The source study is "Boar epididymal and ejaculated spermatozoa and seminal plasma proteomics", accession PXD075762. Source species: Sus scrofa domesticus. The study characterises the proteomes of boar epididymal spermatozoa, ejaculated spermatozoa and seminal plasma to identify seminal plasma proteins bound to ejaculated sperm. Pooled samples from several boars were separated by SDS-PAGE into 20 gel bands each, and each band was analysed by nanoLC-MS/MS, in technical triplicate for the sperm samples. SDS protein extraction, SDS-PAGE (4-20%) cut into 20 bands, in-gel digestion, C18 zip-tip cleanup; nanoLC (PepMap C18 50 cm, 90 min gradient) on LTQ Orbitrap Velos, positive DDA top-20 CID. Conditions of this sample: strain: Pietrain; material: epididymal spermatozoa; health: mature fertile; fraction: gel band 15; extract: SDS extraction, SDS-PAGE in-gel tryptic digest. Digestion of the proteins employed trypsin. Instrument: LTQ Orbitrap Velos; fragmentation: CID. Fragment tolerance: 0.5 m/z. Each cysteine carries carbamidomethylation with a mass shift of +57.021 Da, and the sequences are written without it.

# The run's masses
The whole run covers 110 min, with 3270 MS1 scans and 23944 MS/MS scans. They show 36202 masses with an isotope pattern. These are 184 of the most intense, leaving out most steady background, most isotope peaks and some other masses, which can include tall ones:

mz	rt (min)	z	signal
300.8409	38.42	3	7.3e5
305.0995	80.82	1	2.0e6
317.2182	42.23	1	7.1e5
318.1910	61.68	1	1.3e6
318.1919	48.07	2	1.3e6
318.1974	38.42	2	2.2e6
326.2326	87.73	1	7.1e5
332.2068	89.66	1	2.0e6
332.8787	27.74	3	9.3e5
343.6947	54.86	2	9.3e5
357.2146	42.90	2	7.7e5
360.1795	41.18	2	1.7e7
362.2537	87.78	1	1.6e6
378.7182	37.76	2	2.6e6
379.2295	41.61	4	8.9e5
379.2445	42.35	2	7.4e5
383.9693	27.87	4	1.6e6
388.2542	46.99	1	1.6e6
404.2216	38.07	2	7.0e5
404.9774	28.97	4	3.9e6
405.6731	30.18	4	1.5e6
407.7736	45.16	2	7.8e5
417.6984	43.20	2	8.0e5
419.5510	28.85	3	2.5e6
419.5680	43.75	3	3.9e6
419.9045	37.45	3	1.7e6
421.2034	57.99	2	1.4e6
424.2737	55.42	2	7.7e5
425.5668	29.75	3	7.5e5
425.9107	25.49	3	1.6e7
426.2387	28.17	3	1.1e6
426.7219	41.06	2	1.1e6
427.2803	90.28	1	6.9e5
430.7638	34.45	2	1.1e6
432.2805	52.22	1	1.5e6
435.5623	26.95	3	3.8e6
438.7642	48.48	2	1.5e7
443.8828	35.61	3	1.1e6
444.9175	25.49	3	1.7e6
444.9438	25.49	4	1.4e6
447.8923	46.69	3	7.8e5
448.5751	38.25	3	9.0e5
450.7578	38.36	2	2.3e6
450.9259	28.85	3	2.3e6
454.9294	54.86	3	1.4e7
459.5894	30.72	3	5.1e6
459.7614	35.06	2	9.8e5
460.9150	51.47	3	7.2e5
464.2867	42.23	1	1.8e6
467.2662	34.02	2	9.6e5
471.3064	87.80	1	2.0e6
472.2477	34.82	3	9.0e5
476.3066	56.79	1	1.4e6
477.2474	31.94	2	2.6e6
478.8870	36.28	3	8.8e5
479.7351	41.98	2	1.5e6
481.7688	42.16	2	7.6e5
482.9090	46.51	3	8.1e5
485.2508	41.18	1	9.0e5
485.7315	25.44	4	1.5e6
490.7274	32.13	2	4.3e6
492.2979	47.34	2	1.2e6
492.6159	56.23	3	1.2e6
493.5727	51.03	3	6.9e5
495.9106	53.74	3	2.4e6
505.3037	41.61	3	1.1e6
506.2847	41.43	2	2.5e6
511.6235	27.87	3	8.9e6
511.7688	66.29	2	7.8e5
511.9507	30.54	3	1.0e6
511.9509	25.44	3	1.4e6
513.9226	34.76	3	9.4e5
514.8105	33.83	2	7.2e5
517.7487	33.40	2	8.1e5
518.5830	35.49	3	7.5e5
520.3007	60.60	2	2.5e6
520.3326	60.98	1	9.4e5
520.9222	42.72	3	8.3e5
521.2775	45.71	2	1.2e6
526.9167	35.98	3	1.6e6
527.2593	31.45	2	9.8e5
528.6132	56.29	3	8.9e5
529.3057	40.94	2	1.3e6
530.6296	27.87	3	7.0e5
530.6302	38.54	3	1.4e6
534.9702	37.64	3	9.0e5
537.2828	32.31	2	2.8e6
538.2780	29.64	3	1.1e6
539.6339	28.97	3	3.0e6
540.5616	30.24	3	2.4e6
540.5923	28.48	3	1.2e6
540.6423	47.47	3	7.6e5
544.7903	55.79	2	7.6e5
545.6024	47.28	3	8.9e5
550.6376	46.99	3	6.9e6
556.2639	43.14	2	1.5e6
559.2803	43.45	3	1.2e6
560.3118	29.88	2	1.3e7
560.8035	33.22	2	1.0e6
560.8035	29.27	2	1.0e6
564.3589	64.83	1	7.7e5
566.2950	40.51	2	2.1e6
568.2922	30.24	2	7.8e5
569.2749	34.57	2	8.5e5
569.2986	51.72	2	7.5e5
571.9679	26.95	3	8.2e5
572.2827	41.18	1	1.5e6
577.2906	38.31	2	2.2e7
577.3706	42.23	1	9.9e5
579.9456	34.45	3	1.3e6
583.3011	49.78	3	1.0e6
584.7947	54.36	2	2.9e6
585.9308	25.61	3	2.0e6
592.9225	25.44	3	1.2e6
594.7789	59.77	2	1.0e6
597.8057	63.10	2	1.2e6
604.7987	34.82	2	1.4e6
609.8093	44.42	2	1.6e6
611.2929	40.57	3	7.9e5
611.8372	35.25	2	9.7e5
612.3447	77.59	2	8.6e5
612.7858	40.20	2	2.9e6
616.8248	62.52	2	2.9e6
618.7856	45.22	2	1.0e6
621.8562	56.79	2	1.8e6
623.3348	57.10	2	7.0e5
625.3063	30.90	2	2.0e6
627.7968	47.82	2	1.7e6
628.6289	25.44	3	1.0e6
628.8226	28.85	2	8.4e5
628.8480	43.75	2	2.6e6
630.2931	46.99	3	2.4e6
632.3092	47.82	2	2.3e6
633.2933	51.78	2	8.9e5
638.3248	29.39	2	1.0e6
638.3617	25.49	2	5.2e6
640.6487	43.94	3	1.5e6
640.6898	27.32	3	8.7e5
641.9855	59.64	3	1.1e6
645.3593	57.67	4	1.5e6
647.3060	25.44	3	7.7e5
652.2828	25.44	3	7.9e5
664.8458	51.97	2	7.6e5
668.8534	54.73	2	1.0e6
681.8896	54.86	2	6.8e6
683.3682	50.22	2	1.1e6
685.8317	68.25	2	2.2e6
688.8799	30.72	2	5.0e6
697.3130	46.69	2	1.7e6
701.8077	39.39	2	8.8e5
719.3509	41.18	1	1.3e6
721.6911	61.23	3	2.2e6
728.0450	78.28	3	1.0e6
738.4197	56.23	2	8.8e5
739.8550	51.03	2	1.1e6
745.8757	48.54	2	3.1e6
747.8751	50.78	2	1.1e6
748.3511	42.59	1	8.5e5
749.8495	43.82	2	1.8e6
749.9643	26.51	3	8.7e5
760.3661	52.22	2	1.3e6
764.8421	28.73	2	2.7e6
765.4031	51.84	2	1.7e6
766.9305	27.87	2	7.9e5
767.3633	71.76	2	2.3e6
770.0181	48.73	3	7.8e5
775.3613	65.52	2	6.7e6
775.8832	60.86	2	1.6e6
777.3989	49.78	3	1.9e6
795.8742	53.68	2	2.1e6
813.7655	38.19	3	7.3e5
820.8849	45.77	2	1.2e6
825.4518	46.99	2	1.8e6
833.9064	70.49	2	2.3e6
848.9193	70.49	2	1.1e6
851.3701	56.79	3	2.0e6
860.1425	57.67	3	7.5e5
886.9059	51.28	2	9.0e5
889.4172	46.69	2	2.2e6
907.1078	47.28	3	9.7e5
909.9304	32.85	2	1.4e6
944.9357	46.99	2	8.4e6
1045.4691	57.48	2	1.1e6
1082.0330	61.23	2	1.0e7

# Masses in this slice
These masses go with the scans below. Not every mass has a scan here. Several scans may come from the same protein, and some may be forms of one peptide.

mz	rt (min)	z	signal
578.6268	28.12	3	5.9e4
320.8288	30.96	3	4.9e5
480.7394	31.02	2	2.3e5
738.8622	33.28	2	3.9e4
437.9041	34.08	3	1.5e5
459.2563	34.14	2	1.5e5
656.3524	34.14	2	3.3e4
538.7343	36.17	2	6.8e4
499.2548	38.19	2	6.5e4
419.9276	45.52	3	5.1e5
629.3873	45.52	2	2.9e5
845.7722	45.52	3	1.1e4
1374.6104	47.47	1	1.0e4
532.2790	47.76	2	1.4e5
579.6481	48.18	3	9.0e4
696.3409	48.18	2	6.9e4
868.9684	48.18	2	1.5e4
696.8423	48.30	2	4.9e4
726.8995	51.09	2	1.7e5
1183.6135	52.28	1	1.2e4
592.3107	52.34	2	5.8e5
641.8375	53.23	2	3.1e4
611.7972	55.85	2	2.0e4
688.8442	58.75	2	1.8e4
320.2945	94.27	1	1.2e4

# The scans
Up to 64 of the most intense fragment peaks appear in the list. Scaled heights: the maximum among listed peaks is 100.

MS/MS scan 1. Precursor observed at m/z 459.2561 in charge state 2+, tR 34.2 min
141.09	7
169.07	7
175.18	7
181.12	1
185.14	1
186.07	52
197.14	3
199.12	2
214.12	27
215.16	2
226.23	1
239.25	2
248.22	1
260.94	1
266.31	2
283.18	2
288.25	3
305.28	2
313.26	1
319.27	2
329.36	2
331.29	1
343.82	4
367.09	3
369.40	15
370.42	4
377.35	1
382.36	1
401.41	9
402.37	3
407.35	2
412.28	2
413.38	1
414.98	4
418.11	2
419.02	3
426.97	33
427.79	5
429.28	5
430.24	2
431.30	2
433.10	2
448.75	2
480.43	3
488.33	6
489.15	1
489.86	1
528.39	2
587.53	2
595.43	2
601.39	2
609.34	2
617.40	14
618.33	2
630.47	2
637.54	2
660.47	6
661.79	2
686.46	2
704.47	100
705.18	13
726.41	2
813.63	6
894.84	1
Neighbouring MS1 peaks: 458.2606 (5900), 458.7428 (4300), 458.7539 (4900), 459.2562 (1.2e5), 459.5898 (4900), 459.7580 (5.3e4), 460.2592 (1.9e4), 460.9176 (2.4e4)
Assignments: 175.18 y1, 186.07 a2, 197.14 b2-NH3, 214.12 b2, 283.18 b3-H2O, 288.25 y2, 401.41 y3, 488.33 y4, 489.15 y4 M+1, 617.40 y5, 618.33 y5 M+1, 686.46 y6-H2O, 704.47 y6
Sequence: NVSESLLR 99%
From: Vesicle-associated membrane protein 7 (A0A8D1I6T2)

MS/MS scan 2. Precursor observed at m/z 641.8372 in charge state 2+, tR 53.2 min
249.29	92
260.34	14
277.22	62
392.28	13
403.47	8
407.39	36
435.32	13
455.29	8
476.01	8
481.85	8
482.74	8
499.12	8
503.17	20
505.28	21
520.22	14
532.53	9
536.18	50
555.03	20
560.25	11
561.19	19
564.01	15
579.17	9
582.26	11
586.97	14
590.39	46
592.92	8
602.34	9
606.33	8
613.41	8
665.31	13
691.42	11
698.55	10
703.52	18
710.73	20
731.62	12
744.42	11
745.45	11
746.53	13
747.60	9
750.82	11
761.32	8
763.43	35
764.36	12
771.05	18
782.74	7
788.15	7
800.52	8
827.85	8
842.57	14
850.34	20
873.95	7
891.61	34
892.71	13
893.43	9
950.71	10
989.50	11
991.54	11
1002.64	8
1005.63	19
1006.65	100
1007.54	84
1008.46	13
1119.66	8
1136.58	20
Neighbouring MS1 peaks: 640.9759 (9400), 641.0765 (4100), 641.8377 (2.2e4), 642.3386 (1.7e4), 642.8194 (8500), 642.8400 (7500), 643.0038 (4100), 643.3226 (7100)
Assignments: 249.29 a2, 260.34 y2, 277.22 b2, 392.28 b3, 407.39 y3, 503.17 b4-NH3, 520.22 b4, 536.18 y4, 745.45 y6-H2O, 746.53 y6-NH3, 763.43 y6, 764.36 y6 M+1, 891.61 y7, 892.71 y7 M+1, 989.50 y8-NH3, 1005.63 b8-H2O, 1006.65 y8, 1136.58 b9
Sequence: YLDQQVEFIK 99%
From: Ferritin (A0A8D0JSV7)

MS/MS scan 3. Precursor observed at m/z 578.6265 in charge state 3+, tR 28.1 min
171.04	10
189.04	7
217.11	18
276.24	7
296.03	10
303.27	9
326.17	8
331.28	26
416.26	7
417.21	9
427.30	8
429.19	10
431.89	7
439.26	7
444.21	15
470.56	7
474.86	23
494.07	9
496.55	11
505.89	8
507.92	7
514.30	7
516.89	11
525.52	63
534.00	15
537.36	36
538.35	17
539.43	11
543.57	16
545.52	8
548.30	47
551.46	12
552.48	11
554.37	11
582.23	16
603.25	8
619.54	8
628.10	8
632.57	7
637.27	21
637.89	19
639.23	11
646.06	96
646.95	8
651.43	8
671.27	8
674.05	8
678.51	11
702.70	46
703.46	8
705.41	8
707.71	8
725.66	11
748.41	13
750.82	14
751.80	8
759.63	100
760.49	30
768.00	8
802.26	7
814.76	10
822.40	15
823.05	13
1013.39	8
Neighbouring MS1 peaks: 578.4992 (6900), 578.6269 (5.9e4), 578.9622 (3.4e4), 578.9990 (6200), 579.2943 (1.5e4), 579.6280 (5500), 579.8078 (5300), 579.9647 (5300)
Assignments: 189.04 a2, 217.11 b2, 276.24 y2, 303.27 a3, 331.28 b3, 416.26 a4, 429.19 b8^2, 439.26 y7^2, 444.21 b4, 474.86 y8^2, 494.07 b9^2, 514.30 y4-H2O, 525.52 y9^2, 554.37 b5-H2O, 582.23 y10^2, 619.54 y5, 646.06 y11^2, 702.70 y12^2, 748.41 y6, 759.63 y13^2
Sequence: TDNLQITAEESQKTR 99%
From: Vesicle-associated membrane protein 7 (A0A8D1I6T2)

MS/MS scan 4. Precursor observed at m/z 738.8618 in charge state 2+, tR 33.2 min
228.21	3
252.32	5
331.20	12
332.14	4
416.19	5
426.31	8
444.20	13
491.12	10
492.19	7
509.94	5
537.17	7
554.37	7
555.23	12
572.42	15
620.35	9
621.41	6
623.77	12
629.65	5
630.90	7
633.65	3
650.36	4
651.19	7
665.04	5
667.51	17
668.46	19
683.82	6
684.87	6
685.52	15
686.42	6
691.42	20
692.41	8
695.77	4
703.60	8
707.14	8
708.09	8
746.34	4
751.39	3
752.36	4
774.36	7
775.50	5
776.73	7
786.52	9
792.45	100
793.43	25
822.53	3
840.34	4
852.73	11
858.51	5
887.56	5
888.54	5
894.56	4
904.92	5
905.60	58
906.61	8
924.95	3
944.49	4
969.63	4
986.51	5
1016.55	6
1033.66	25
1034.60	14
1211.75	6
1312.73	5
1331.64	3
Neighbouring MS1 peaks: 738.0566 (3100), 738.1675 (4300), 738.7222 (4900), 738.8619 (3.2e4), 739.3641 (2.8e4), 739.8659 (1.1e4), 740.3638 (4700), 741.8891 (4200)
Relative to scan 3, this peptide measures about 257.15 Da lighter. The peaks in common include that scan's b3 and b4. Shifted by that mass, divided by the ion's charge: scan 3's y6 to 491.12 (y4 here), y13^2 to 630.90 (y11^2 here).
Assignments: 331.20 b3, 416.19 a4, 426.31 b4-H2O, 444.20 b4, 491.12 y4, 554.37 b5-H2O, 555.23 b5-NH3, 572.42 b5, 620.35 y5, 630.90 y11^2, 667.51 b6-H2O, 668.46 b6-NH3, 685.52 b6, 686.42 b6 M+1, 691.42 y6, 692.41 y6 M+1, 774.36 y7-H2O, 786.52 b7, 792.45 y7, 793.43 y7 M+1, 887.56 y8-H2O, 905.60 y8, 906.61 y8 M+1, 969.63 b9-NH3, 986.51 b9, 1016.55 y9-NH3, 1033.66 y9, 1034.60 y9 M+1, 1312.73 b12-H2O
Sequence: TDNLQITAEESQK 99%
From: Vesicle-associated membrane protein 7 (A0A8D1I6T2)

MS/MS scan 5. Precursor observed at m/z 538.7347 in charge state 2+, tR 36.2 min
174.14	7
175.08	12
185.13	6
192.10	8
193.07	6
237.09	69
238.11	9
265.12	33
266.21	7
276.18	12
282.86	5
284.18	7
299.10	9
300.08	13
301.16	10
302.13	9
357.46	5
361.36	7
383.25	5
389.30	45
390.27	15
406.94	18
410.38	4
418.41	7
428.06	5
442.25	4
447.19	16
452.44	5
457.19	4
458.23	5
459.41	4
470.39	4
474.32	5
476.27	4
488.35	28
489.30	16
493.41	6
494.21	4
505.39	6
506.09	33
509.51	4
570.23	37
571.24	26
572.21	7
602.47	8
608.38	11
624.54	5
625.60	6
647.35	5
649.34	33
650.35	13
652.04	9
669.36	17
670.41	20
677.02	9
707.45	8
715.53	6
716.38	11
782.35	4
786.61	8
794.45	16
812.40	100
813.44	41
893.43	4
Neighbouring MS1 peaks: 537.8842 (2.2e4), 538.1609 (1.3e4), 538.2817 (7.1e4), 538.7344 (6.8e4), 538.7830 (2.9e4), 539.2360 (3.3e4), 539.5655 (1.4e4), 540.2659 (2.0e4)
Assignments: 175.08 y1, 237.09 a2, 265.12 b2, 361.36 y2, 406.94 y5^2, 488.35 y6^2, 649.34 y4, 650.35 y4 M+1, 716.38 b5, 812.40 y5, 813.44 y5 M+1
Sequence: TYYQCWR 95%
From: CD59 glycoprotein (CD59, O62680)

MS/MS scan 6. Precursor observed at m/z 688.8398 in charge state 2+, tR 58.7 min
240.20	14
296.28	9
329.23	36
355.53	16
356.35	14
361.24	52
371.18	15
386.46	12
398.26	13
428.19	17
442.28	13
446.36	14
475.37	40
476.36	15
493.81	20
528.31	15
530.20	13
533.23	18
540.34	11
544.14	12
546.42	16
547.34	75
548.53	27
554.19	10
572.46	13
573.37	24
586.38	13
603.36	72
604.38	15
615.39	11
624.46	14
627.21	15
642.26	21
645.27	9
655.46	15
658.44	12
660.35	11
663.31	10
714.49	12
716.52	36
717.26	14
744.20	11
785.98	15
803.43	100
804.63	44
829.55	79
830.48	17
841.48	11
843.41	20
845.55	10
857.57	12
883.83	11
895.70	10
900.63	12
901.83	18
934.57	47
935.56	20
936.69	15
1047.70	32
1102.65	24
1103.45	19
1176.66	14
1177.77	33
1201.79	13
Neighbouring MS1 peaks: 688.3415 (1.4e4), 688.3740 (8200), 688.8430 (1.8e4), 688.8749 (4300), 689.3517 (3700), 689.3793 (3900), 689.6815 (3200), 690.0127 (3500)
Assignments: 329.23 b3, 361.24 y2, 442.28 b4, 475.37 y3, 476.36 y3 M+1, 573.37 b5, 586.38 y4-NH3, 603.36 y4, 604.38 y4 M+1, 660.35 b6, 716.52 y5, 803.43 y6, 804.63 y6 M+1, 934.57 y7, 935.56 y7 M+1, 1047.70 y8, 1176.66 y9, 1201.79 b10
Sequence: AQELMSLQNWR at M+1 90%
From: Ferritin (A0A8D0JSV7)

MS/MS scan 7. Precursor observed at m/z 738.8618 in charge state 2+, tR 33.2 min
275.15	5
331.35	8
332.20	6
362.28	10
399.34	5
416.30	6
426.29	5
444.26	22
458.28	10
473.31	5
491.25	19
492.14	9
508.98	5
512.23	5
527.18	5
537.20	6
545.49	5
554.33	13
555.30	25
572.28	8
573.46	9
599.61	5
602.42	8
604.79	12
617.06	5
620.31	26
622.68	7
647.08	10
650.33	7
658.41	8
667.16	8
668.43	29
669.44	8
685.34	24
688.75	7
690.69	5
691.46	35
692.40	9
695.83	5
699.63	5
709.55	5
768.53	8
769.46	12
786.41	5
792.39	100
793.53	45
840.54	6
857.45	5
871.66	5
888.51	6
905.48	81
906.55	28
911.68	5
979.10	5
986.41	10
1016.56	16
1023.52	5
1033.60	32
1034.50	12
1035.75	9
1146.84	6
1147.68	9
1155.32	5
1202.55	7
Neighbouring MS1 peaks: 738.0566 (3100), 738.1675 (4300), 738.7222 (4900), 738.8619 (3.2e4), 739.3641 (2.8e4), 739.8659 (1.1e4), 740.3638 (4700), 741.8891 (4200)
Same precursor as scan 4 and at about the same time. Shared peaks include scan 4's b7, b9, y4, y5, y6, y7, y8 and y9.
Assignments: 275.15 y2, 362.28 y3, 416.30 a4, 426.29 b4-H2O, 444.26 b4, 473.31 y4-H2O, 491.25 y4, 554.33 b5-H2O, 555.30 b5-NH3, 572.28 b5, 620.31 y5, 668.43 b6-NH3, 669.44 b6-NH3 M+1, 685.34 b6, 691.46 y6, 692.40 y6 M+1, 768.53 b7-H2O, 769.46 b7-NH3, 786.41 b7, 792.39 y7, 793.53 y7 M+1, 840.54 b8-NH3, 857.45 b8, 888.51 y8-NH3, 905.48 y8, 906.55 y8 M+1, 986.41 b9, 1016.56 y9-NH3, 1033.60 y9, 1034.50 y9 M+1, 1202.55 b11
Sequence: TDNLQITAEESQK 99%
From: Vesicle-associated membrane protein 7 (A0A8D1I6T2)

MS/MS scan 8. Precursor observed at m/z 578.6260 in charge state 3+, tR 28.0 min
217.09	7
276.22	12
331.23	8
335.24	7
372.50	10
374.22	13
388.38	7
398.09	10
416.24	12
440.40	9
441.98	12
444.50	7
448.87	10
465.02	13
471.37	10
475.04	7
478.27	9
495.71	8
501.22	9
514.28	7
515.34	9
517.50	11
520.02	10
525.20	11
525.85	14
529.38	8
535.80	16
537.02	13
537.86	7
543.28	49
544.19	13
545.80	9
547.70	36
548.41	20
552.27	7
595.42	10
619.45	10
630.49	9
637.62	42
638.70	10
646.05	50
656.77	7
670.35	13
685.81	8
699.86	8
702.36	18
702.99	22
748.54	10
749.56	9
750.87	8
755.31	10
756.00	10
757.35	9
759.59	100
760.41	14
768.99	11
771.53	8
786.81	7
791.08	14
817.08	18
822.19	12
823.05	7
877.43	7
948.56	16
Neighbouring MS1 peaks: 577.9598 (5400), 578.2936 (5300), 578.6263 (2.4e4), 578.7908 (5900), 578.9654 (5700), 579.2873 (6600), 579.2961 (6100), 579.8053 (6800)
The same precursor as scan 3 and at about the same time. The peaks in common include scan 3's y2, y5, y6, y8^2, y9^2, y11^2, y12^2 and y13^2.
Assignments: 217.09 b2, 276.22 y2, 331.23 b3, 388.38 y10^3, 475.04 y8^2, 514.28 y4-H2O, 525.20 y9^2, 619.45 y5, 646.05 y11^2, 656.77 b12-H2O^2, 702.36 y12^2, 748.54 y6, 759.59 y13^2, 771.53 b14-H2O^2, 817.08 y14^2, 877.43 y7, 948.56 y8
Sequence: TDNLQITAEESQKTR 99%
From: Vesicle-associated membrane protein 7 (A0A8D1I6T2)

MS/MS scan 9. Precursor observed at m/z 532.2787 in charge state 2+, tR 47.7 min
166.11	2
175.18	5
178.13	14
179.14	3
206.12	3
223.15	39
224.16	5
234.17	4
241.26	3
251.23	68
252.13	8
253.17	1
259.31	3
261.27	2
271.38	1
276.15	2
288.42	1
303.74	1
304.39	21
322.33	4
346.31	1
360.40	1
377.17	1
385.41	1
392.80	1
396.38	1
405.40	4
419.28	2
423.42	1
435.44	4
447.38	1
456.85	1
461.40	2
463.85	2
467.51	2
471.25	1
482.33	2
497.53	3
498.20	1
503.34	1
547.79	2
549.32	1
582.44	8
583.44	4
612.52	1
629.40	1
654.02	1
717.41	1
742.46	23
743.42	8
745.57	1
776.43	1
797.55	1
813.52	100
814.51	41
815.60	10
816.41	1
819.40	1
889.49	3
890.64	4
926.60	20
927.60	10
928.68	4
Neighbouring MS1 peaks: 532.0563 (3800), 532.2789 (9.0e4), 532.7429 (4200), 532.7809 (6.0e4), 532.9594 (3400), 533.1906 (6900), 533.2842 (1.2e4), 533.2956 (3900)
Assignments: 175.18 y1, 223.15 a2, 234.17 b2-NH3, 251.23 b2, 304.39 b3-H2O, 322.33 b3, 435.44 y3, 582.44 y4, 742.46 y5, 743.42 y5 M+1, 813.52 y6, 814.51 y6 M+1, 889.49 b7, 926.60 y7, 927.60 y7 M+1
Sequence: HLACFFLR 99%
From: a variant or close relative of Ferritin (A0A8D0JSV7)

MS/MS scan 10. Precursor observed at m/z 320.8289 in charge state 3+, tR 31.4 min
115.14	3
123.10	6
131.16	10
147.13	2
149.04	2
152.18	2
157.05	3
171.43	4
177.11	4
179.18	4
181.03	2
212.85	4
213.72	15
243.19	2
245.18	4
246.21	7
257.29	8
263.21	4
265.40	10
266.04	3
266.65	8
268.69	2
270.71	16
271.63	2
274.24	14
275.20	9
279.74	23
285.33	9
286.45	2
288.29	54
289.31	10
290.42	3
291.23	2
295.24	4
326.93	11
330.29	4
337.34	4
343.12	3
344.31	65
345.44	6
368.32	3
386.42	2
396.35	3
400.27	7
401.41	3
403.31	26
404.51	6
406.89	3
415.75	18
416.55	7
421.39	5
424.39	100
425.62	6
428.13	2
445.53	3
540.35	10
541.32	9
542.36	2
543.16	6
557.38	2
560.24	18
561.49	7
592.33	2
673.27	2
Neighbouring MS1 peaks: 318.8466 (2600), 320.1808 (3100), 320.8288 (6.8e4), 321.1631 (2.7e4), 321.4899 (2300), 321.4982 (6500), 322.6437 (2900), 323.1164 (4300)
Assignments: 246.21 a2, 270.71 y4^2 or b4-H2O^2, 274.24 b2, 279.74 b4^2, 288.29 y2, 337.34 b5^2, 344.31 y5^2, 403.31 y3, 404.51 y3 M+1, 421.39 b3, 424.39 y6^2, 540.35 y4
Sequence: LCFHDIR 99%
From: Ferritin (A0A8D0JSV7)

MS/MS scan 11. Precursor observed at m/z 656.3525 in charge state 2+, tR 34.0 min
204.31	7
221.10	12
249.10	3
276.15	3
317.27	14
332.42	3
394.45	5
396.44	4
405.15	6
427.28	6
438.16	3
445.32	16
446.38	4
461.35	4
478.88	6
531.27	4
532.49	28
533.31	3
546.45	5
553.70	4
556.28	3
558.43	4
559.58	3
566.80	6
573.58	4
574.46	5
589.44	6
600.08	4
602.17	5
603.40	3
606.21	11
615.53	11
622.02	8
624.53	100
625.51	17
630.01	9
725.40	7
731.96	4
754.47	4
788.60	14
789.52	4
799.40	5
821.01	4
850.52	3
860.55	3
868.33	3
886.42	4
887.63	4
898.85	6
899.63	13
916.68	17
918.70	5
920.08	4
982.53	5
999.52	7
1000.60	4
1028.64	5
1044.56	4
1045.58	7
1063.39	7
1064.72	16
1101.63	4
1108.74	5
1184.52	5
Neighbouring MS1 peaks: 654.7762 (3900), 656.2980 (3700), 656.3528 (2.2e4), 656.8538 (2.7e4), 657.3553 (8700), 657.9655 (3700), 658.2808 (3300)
Assignments: 204.31 y2, 221.10 a2, 249.10 b2, 317.27 y3, 427.28 y4-H2O, 445.32 y4, 446.38 y4 M+1, 532.49 y9^2, 558.43 y5, 606.21 y10^2, 754.47 b6, 788.60 y7, 789.52 y7 M+1, 850.52 b7-NH3, 899.63 y8-NH3, 916.68 y8, 1045.58 y9-H2O, 1108.74 b9
Sequence: TFM[Oxidation]QETLKLGK 99%
From: Hyaluronidase (SPAM1, A0A8D0XRK2)

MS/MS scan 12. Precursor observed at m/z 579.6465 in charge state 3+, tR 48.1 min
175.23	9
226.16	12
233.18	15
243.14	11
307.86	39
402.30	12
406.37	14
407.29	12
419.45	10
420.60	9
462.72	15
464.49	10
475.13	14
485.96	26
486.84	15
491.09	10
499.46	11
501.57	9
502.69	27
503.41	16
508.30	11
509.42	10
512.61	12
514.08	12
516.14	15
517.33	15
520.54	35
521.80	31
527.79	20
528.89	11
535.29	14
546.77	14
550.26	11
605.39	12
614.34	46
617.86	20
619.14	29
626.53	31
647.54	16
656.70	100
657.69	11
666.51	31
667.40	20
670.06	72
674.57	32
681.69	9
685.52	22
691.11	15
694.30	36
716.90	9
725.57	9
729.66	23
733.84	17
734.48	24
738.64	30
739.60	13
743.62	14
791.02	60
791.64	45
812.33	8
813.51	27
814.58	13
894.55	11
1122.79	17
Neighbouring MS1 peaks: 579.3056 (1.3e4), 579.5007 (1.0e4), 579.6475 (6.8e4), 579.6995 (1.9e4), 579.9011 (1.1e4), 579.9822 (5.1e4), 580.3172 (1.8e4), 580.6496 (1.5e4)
Assignments: 243.14 a3 or y2-H2O, 406.37 y7^2, 462.72 y8^2, 520.54 y9^2, 626.53 y11^2, 670.06 y12^2, 674.57 y6, 733.84 y13^2, 791.02 y14^2, 813.51 b8, 814.58 b8 M+1
Sequence: GVNQSVLDLHQLATNK 99%
From: Ferritin (A0A8D0JSV7)

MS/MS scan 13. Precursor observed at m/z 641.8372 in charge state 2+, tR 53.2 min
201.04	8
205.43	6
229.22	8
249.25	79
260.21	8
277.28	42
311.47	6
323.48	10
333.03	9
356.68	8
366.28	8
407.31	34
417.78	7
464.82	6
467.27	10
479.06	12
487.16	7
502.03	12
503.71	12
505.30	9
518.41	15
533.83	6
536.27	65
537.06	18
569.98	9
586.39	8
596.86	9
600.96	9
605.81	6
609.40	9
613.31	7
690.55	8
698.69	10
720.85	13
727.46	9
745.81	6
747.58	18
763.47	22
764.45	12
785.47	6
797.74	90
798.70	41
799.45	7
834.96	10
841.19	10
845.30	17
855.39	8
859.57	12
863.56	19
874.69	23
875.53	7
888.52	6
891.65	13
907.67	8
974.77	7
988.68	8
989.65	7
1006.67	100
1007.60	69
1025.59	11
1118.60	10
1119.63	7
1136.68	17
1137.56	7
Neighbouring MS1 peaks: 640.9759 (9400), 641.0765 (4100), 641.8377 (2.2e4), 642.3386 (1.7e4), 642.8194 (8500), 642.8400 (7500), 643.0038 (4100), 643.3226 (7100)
The same precursor as scan 2 and at about the same time. Recurring here: that scan's b2, b9, y2, y3, y4, y6, y7 and y8.
Assignments: 249.25 a2, 260.21 y2, 277.28 b2, 407.31 y3, 518.41 y4-H2O, 536.27 y4, 747.58 b6, 763.47 y6, 764.45 y6 M+1, 859.57 b7-NH3, 891.65 y7, 988.68 y8-H2O, 1006.67 y8, 1007.60 y8 M+1, 1118.60 b9-H2O, 1136.68 b9, 1137.56 b9 M+1
Sequence: YLDQQVEFIK 99%
From: Ferritin (A0A8D0JSV7)

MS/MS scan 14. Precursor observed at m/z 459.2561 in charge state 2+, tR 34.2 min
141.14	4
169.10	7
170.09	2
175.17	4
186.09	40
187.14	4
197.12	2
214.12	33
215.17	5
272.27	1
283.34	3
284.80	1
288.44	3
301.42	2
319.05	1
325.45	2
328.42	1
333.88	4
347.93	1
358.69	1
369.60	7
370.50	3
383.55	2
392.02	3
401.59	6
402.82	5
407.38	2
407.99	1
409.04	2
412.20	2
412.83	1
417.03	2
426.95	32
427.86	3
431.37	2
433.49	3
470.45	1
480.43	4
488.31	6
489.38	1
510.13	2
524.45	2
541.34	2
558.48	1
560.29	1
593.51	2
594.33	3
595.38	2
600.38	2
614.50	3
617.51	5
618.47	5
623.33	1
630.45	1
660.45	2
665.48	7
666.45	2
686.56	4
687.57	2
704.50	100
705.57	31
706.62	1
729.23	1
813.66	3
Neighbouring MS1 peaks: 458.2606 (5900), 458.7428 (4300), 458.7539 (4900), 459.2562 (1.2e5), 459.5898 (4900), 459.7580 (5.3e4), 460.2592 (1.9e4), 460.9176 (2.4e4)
The same precursor as scan 1 and at about the same time. The peaks in common include that scan's b2, y1, y2, y4, y5 and y6.
Assignments: 175.17 y1, 186.09 a2, 214.12 b2, 283.34 b3-H2O, 288.44 y2, 488.31 y4, 489.38 y4 M+1, 617.51 y5, 686.56 y6-H2O, 687.57 y6-H2O M+1, 704.50 y6, 705.57 y6 M+1
Sequence: NVSESLLR 99%
From: Vesicle-associated membrane protein 7 (A0A8D1I6T2)

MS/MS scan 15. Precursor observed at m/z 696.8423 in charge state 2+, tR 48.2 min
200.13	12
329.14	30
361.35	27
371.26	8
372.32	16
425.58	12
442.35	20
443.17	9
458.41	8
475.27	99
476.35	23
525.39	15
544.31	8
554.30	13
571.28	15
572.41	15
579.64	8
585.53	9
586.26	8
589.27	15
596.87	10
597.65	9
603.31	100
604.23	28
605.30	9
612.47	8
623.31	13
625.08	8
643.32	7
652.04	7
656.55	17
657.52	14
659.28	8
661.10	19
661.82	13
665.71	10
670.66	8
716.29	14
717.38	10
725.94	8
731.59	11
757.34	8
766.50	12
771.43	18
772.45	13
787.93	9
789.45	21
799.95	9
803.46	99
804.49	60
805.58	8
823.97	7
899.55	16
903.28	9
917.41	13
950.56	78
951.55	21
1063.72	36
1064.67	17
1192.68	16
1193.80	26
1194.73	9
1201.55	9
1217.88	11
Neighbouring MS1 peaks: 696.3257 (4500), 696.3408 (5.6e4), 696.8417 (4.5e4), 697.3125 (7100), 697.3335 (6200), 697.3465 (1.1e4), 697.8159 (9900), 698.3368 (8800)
Assignments: 200.13 b2, 329.14 b3, 361.35 y2, 442.35 b4, 458.41 y3-NH3, 475.27 y3, 476.35 y3 M+1, 571.28 b5-H2O, 589.27 b5, 596.87 y9^2, 603.31 y4, 604.23 y4 M+1, 652.04 y10-H2O^2, 659.28 b6-NH3, 661.10 y10^2, 771.43 b7-H2O, 789.45 b7, 803.46 y6, 804.49 y6 M+1, 899.55 b8-H2O, 917.41 b8, 950.56 y7, 951.55 y7 M+1, 1063.72 y8, 1064.67 y8 M+1, 1192.68 y9
Sequence: AQELM[Oxidation]SLQNWR at M+1 99%
From: Ferritin (A0A8D0JSV7)

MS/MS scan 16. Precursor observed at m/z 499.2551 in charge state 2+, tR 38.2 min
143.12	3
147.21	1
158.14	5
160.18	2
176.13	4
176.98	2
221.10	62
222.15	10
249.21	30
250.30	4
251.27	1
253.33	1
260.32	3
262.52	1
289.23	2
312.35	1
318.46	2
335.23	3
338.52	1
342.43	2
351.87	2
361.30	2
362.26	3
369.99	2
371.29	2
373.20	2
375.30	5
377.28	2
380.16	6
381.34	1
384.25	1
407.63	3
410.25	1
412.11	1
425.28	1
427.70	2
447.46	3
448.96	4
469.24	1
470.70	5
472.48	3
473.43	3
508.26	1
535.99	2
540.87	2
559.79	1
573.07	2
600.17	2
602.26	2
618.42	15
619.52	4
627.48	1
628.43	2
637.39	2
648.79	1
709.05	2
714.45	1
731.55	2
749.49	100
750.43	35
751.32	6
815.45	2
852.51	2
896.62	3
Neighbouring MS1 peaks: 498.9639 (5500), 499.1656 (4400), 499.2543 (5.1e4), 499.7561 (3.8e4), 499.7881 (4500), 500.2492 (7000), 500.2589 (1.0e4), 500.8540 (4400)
Compared with scan 11, this peptide measures about 314.19 Da lighter. Shared peaks include that scan's b2. Shifted by that mass, divided by the ion's charge: that scan's y9^2 to 375.30 (y6^2 here), y10^2 to 448.96 (y7^2 here).
Assignments: 221.10 a2, 249.21 b2, 260.32 y2, 362.26 b3-H2O, 375.30 y6^2, 380.16 b3, 381.34 b3 M+1, 448.96 y7^2, 472.48 y4-H2O, 618.42 y5, 619.52 y5 M+1, 637.39 b5, 749.49 y6, 750.43 y6 M+1, 896.62 y7
Sequence: TFMQETLK 99%
From: Hyaluronidase (SPAM1, A0A8D0XRK2)

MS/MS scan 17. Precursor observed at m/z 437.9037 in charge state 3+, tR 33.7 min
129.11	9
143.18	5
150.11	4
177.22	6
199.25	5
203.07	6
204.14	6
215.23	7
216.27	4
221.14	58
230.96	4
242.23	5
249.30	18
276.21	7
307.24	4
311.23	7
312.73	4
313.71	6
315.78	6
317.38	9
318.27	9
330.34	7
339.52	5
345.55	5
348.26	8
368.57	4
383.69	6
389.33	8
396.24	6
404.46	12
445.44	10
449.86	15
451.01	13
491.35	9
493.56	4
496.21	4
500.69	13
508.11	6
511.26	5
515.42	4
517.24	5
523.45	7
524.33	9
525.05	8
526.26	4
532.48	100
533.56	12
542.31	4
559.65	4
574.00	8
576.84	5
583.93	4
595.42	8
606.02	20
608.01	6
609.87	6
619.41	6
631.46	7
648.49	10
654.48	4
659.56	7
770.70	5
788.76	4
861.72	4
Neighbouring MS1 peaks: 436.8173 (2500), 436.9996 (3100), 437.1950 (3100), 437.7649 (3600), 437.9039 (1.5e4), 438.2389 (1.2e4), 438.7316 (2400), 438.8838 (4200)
The same neutral mass as scan 11, in a different charge state and at about the same time. Recurring here: that scan's b2, y3, y4, y9^2 and y10^2.
Assignments: 129.11 y1-H2O, 221.14 a2, 249.30 b2, 317.38 y3, 318.27 b5-H2O^2, 330.34 y6^2, 396.24 b3, 404.46 y10^3, 445.44 y4, 449.86 y8-H2O^2, 524.33 b4, 532.48 y9^2, 606.02 y10^2, 659.56 y6
Sequence: TFM[Oxidation]QETLKLGK 99%
From: Hyaluronidase (SPAM1, A0A8D0XRK2)

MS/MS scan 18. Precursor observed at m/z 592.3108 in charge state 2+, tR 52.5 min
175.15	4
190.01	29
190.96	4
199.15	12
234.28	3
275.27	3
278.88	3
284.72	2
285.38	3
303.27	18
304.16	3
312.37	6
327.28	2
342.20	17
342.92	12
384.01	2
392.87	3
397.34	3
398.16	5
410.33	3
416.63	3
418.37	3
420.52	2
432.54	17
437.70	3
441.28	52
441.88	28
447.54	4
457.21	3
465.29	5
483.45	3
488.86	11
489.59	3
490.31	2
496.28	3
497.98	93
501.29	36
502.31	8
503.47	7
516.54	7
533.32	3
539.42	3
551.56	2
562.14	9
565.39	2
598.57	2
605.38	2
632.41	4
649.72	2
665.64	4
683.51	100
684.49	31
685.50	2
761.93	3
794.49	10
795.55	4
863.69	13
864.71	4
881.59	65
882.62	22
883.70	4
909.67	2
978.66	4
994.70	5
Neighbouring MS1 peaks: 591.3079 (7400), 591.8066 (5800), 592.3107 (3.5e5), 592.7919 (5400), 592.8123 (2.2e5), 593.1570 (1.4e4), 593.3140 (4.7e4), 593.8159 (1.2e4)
Assignments: 175.15 y1, 190.01 b1, 275.27 a2, 303.27 b2, 342.20 y6^2, 392.87 y7^2, 432.54 y8-H2O^2, 441.28 y8^2, 483.45 b4-H2O, 488.86 y9-H2O^2, 497.98 y9^2, 501.29 b4, 502.31 b4 M+1, 683.51 y6, 684.49 y6 M+1, 881.59 y8, 882.62 y8 M+1, 994.70 y9
Sequence: [Acetyl]-M[Oxidation]LPTPPSQVR 99%
From: Ferritin (A0A8D0JSV7)

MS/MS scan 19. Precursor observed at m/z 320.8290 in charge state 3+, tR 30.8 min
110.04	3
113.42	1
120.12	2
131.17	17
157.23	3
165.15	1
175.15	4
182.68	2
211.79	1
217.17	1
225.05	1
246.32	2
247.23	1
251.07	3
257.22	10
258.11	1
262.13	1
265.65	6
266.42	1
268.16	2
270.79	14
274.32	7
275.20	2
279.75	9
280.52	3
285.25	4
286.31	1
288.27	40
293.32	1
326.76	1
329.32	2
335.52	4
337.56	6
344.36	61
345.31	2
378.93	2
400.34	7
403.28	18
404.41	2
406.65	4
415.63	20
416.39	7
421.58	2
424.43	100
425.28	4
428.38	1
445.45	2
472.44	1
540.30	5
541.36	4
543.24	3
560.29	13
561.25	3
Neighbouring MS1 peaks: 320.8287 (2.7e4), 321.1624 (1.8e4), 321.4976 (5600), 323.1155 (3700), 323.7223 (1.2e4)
Same precursor as scan 10. The peaks in common include that scan's b4^2, y2, y3, y5^2 and y6^2.
Assignments: 110.04 imm. H, 175.15 y1, 270.79 y4^2 or b4-H2O^2, 279.75 b4^2, 288.27 y2, 344.36 y5^2, 403.28 y3, 404.41 y3 M+1, 424.43 y6^2
Sequence: LCFHDIR 99%
From: Ferritin (A0A8D0JSV7)

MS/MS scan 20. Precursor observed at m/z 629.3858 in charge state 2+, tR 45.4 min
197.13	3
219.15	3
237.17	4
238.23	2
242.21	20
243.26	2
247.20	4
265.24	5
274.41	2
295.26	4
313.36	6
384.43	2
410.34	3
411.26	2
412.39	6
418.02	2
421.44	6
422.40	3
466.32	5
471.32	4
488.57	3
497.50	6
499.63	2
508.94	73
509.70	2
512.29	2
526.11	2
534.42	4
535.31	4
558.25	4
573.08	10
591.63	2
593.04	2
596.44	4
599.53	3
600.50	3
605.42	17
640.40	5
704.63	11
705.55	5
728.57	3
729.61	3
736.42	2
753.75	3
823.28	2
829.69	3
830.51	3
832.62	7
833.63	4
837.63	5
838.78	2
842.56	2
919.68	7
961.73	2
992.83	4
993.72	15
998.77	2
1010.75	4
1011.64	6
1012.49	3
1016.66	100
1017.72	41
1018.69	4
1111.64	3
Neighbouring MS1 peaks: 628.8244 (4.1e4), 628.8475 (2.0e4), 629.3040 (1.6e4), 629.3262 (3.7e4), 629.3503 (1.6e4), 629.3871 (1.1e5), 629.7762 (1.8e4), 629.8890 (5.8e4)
Assignments: 242.21 b2, 274.41 y2, 421.44 y3, 508.94 y9^2, 534.42 y4, 573.08 y10^2, 605.42 y5, 704.63 y6, 705.55 y6 M+1, 832.62 y7, 833.63 y7 M+1, 837.63 b8, 838.78 b8 M+1, 919.68 y8, 998.77 y9-H2O, 1016.66 y9, 1017.72 y9 M+1
Sequence: LKPSQVALFVR 99%
From: Hyaluronidase (SPAM1, A0A8D0XRK2)

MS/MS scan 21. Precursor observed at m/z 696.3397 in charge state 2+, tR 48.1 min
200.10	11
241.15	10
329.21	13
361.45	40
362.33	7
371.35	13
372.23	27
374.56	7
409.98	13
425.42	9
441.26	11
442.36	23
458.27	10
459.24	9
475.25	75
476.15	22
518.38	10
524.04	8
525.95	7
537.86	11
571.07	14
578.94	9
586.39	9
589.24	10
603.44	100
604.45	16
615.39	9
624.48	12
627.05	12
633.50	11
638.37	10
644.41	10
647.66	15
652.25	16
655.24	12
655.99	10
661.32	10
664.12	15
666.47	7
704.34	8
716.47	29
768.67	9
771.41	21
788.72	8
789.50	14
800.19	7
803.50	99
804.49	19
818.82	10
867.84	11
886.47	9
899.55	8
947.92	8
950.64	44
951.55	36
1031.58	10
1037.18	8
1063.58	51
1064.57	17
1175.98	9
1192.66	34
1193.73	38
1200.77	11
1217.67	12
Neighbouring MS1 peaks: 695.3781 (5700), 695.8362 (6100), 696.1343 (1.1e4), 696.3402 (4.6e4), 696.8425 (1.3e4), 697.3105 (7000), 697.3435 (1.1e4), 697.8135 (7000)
Assignments: 200.10 b2, 329.21 b3, 361.45 y2, 362.33 y2 M+1, 442.36 b4, 458.27 y3-NH3, 475.25 y3, 476.15 y3 M+1, 586.39 y4-NH3, 589.24 b5, 603.44 y4, 604.45 y4 M+1, 716.47 y5, 771.41 b7-H2O, 789.50 b7, 803.50 y6, 804.49 y6 M+1, 899.55 b8-H2O, 950.64 y7, 1031.58 b9, 1063.58 y8, 1064.57 y8 M+1, 1192.66 y9, 1217.67 b10
Sequence: AQELM[Oxidation]SLQNWR 99%
From: Ferritin (A0A8D0JSV7)

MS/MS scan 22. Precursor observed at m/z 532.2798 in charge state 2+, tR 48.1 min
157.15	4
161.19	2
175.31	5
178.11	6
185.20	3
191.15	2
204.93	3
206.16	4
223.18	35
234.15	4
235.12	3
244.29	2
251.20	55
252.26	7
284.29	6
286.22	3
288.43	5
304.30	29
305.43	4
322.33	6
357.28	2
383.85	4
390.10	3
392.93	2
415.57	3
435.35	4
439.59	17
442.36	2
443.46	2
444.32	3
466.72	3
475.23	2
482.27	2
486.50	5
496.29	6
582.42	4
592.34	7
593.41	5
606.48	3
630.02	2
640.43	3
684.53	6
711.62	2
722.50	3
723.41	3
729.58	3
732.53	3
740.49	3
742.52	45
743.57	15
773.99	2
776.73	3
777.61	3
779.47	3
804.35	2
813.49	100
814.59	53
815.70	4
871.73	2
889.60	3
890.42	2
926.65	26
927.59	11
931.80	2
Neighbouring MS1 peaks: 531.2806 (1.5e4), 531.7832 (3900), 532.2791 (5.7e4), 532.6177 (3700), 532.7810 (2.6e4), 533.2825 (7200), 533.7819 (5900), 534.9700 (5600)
The same precursor as scan 9 and at about the same time. The peaks in common include that scan's b3, b7, y1, y3, y4, y5, y6 and y7.
Assignments: 175.31 y1, 223.18 a2, 251.20 b2, 288.43 y2, 304.30 b3-H2O, 322.33 b3, 435.35 y3, 482.27 b4, 582.42 y4, 742.52 y5, 743.57 y5 M+1, 813.49 y6, 814.59 y6 M+1, 889.60 b7, 926.65 y7, 927.59 y7 M+1
Sequence: HLACFFLR 99%
From: a variant or close relative of Ferritin (A0A8D0JSV7)

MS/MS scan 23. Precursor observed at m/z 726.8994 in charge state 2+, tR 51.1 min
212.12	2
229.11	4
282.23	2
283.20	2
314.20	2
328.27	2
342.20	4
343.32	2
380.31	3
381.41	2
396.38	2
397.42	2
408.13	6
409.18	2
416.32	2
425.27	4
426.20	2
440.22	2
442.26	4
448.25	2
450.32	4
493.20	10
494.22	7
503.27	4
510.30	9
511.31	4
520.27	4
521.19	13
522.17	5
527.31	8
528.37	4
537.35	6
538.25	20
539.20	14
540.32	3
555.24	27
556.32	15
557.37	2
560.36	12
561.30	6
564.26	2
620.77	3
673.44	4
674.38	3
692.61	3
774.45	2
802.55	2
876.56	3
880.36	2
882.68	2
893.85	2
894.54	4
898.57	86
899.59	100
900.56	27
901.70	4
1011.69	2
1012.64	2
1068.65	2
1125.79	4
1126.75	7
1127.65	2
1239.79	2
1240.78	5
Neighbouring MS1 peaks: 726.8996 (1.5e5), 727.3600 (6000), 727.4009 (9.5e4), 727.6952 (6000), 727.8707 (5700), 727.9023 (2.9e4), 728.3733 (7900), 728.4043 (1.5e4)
Assignments: 416.32 y3, 425.27 b5-NH3, 442.26 b5, 503.27 y4, 527.31 a6, 537.35 b6-H2O, 538.25 b6-NH3, 555.24 b6, 560.36 y5, 561.30 y5 M+1, 673.44 y6, 876.56 b9-NH3, 898.57 y8, 1011.69 y9, 1068.65 y10, 1125.79 y11, 1239.79 y12
Sequence: NVNGGIPQLGSLQR 99%
From: Hyaluronidase (SPAM1, A0A8D0XRK2)

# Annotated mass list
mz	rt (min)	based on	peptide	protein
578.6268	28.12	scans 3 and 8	TDNLQITAEESQKTR	Vesicle-associated membrane protein 7 (A0A8D1I6T2)
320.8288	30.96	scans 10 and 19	LCFHDIR	Ferritin (A0A8D0JSV7)
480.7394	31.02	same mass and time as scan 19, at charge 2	LCFHDIR	Ferritin (A0A8D0JSV7)
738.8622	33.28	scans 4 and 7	TDNLQITAEESQK	Vesicle-associated membrane protein 7 (A0A8D1I6T2)
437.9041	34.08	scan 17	TFM[Oxidation]QETLKLGK	SPAM1
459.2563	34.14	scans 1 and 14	NVSESLLR	Vesicle-associated membrane protein 7 (A0A8D1I6T2)
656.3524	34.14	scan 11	TFM[Oxidation]QETLKLGK	SPAM1
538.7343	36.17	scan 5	TYYQCWR	CD59
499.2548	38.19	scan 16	TFMQETLK	SPAM1
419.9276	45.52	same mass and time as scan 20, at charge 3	LKPSQVALFVR	SPAM1
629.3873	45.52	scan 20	LKPSQVALFVR	SPAM1
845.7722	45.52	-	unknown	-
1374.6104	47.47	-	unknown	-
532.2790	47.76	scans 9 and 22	HLACFFLR	a variant or close relative of Ferritin (A0A8D0JSV7)
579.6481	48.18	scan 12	GVNQSVLDLHQLATNK	Ferritin (A0A8D0JSV7)
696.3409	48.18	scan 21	AQELM[Oxidation]SLQNWR	Ferritin (A0A8D0JSV7)
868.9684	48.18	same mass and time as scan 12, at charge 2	GVNQSVLDLHQLATNK	Ferritin (A0A8D0JSV7)
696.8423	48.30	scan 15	AQELM[Oxidation]SLQNWR at M+1	Ferritin (A0A8D0JSV7)
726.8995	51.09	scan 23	NVNGGIPQLGSLQR	SPAM1
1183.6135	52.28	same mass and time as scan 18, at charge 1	[Acetyl]-M[Oxidation]LPTPPSQVR	Ferritin (A0A8D0JSV7)
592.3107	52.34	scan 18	[Acetyl]-M[Oxidation]LPTPPSQVR	Ferritin (A0A8D0JSV7)
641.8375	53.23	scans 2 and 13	YLDQQVEFIK	Ferritin (A0A8D0JSV7)
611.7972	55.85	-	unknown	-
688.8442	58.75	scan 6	AQELMSLQNWR at M+1	Ferritin (A0A8D0JSV7)
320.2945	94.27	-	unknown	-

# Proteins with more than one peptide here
- Scans 1, 3, 4, 7, 8 and 14: 3 peptides of Vesicle-associated membrane protein 7 (A0A8D1I6T2). These scans cover residues 38-45 and 119-133 of its 170 residues.
- Scans 2, 6, 9, 10, 12, 13, 15, 18, 19, 21 and 22: 6 peptides of Ferritin (A0A8D0JSV7) or of its close relatives.
- Scans 11, 16, 17, 20 and 23: 4 peptides of Hyaluronidase (SPAM1, A0A8D0XRK2). These scans cover residues 109-122, 198-208 and 269-279 of its 493 residues.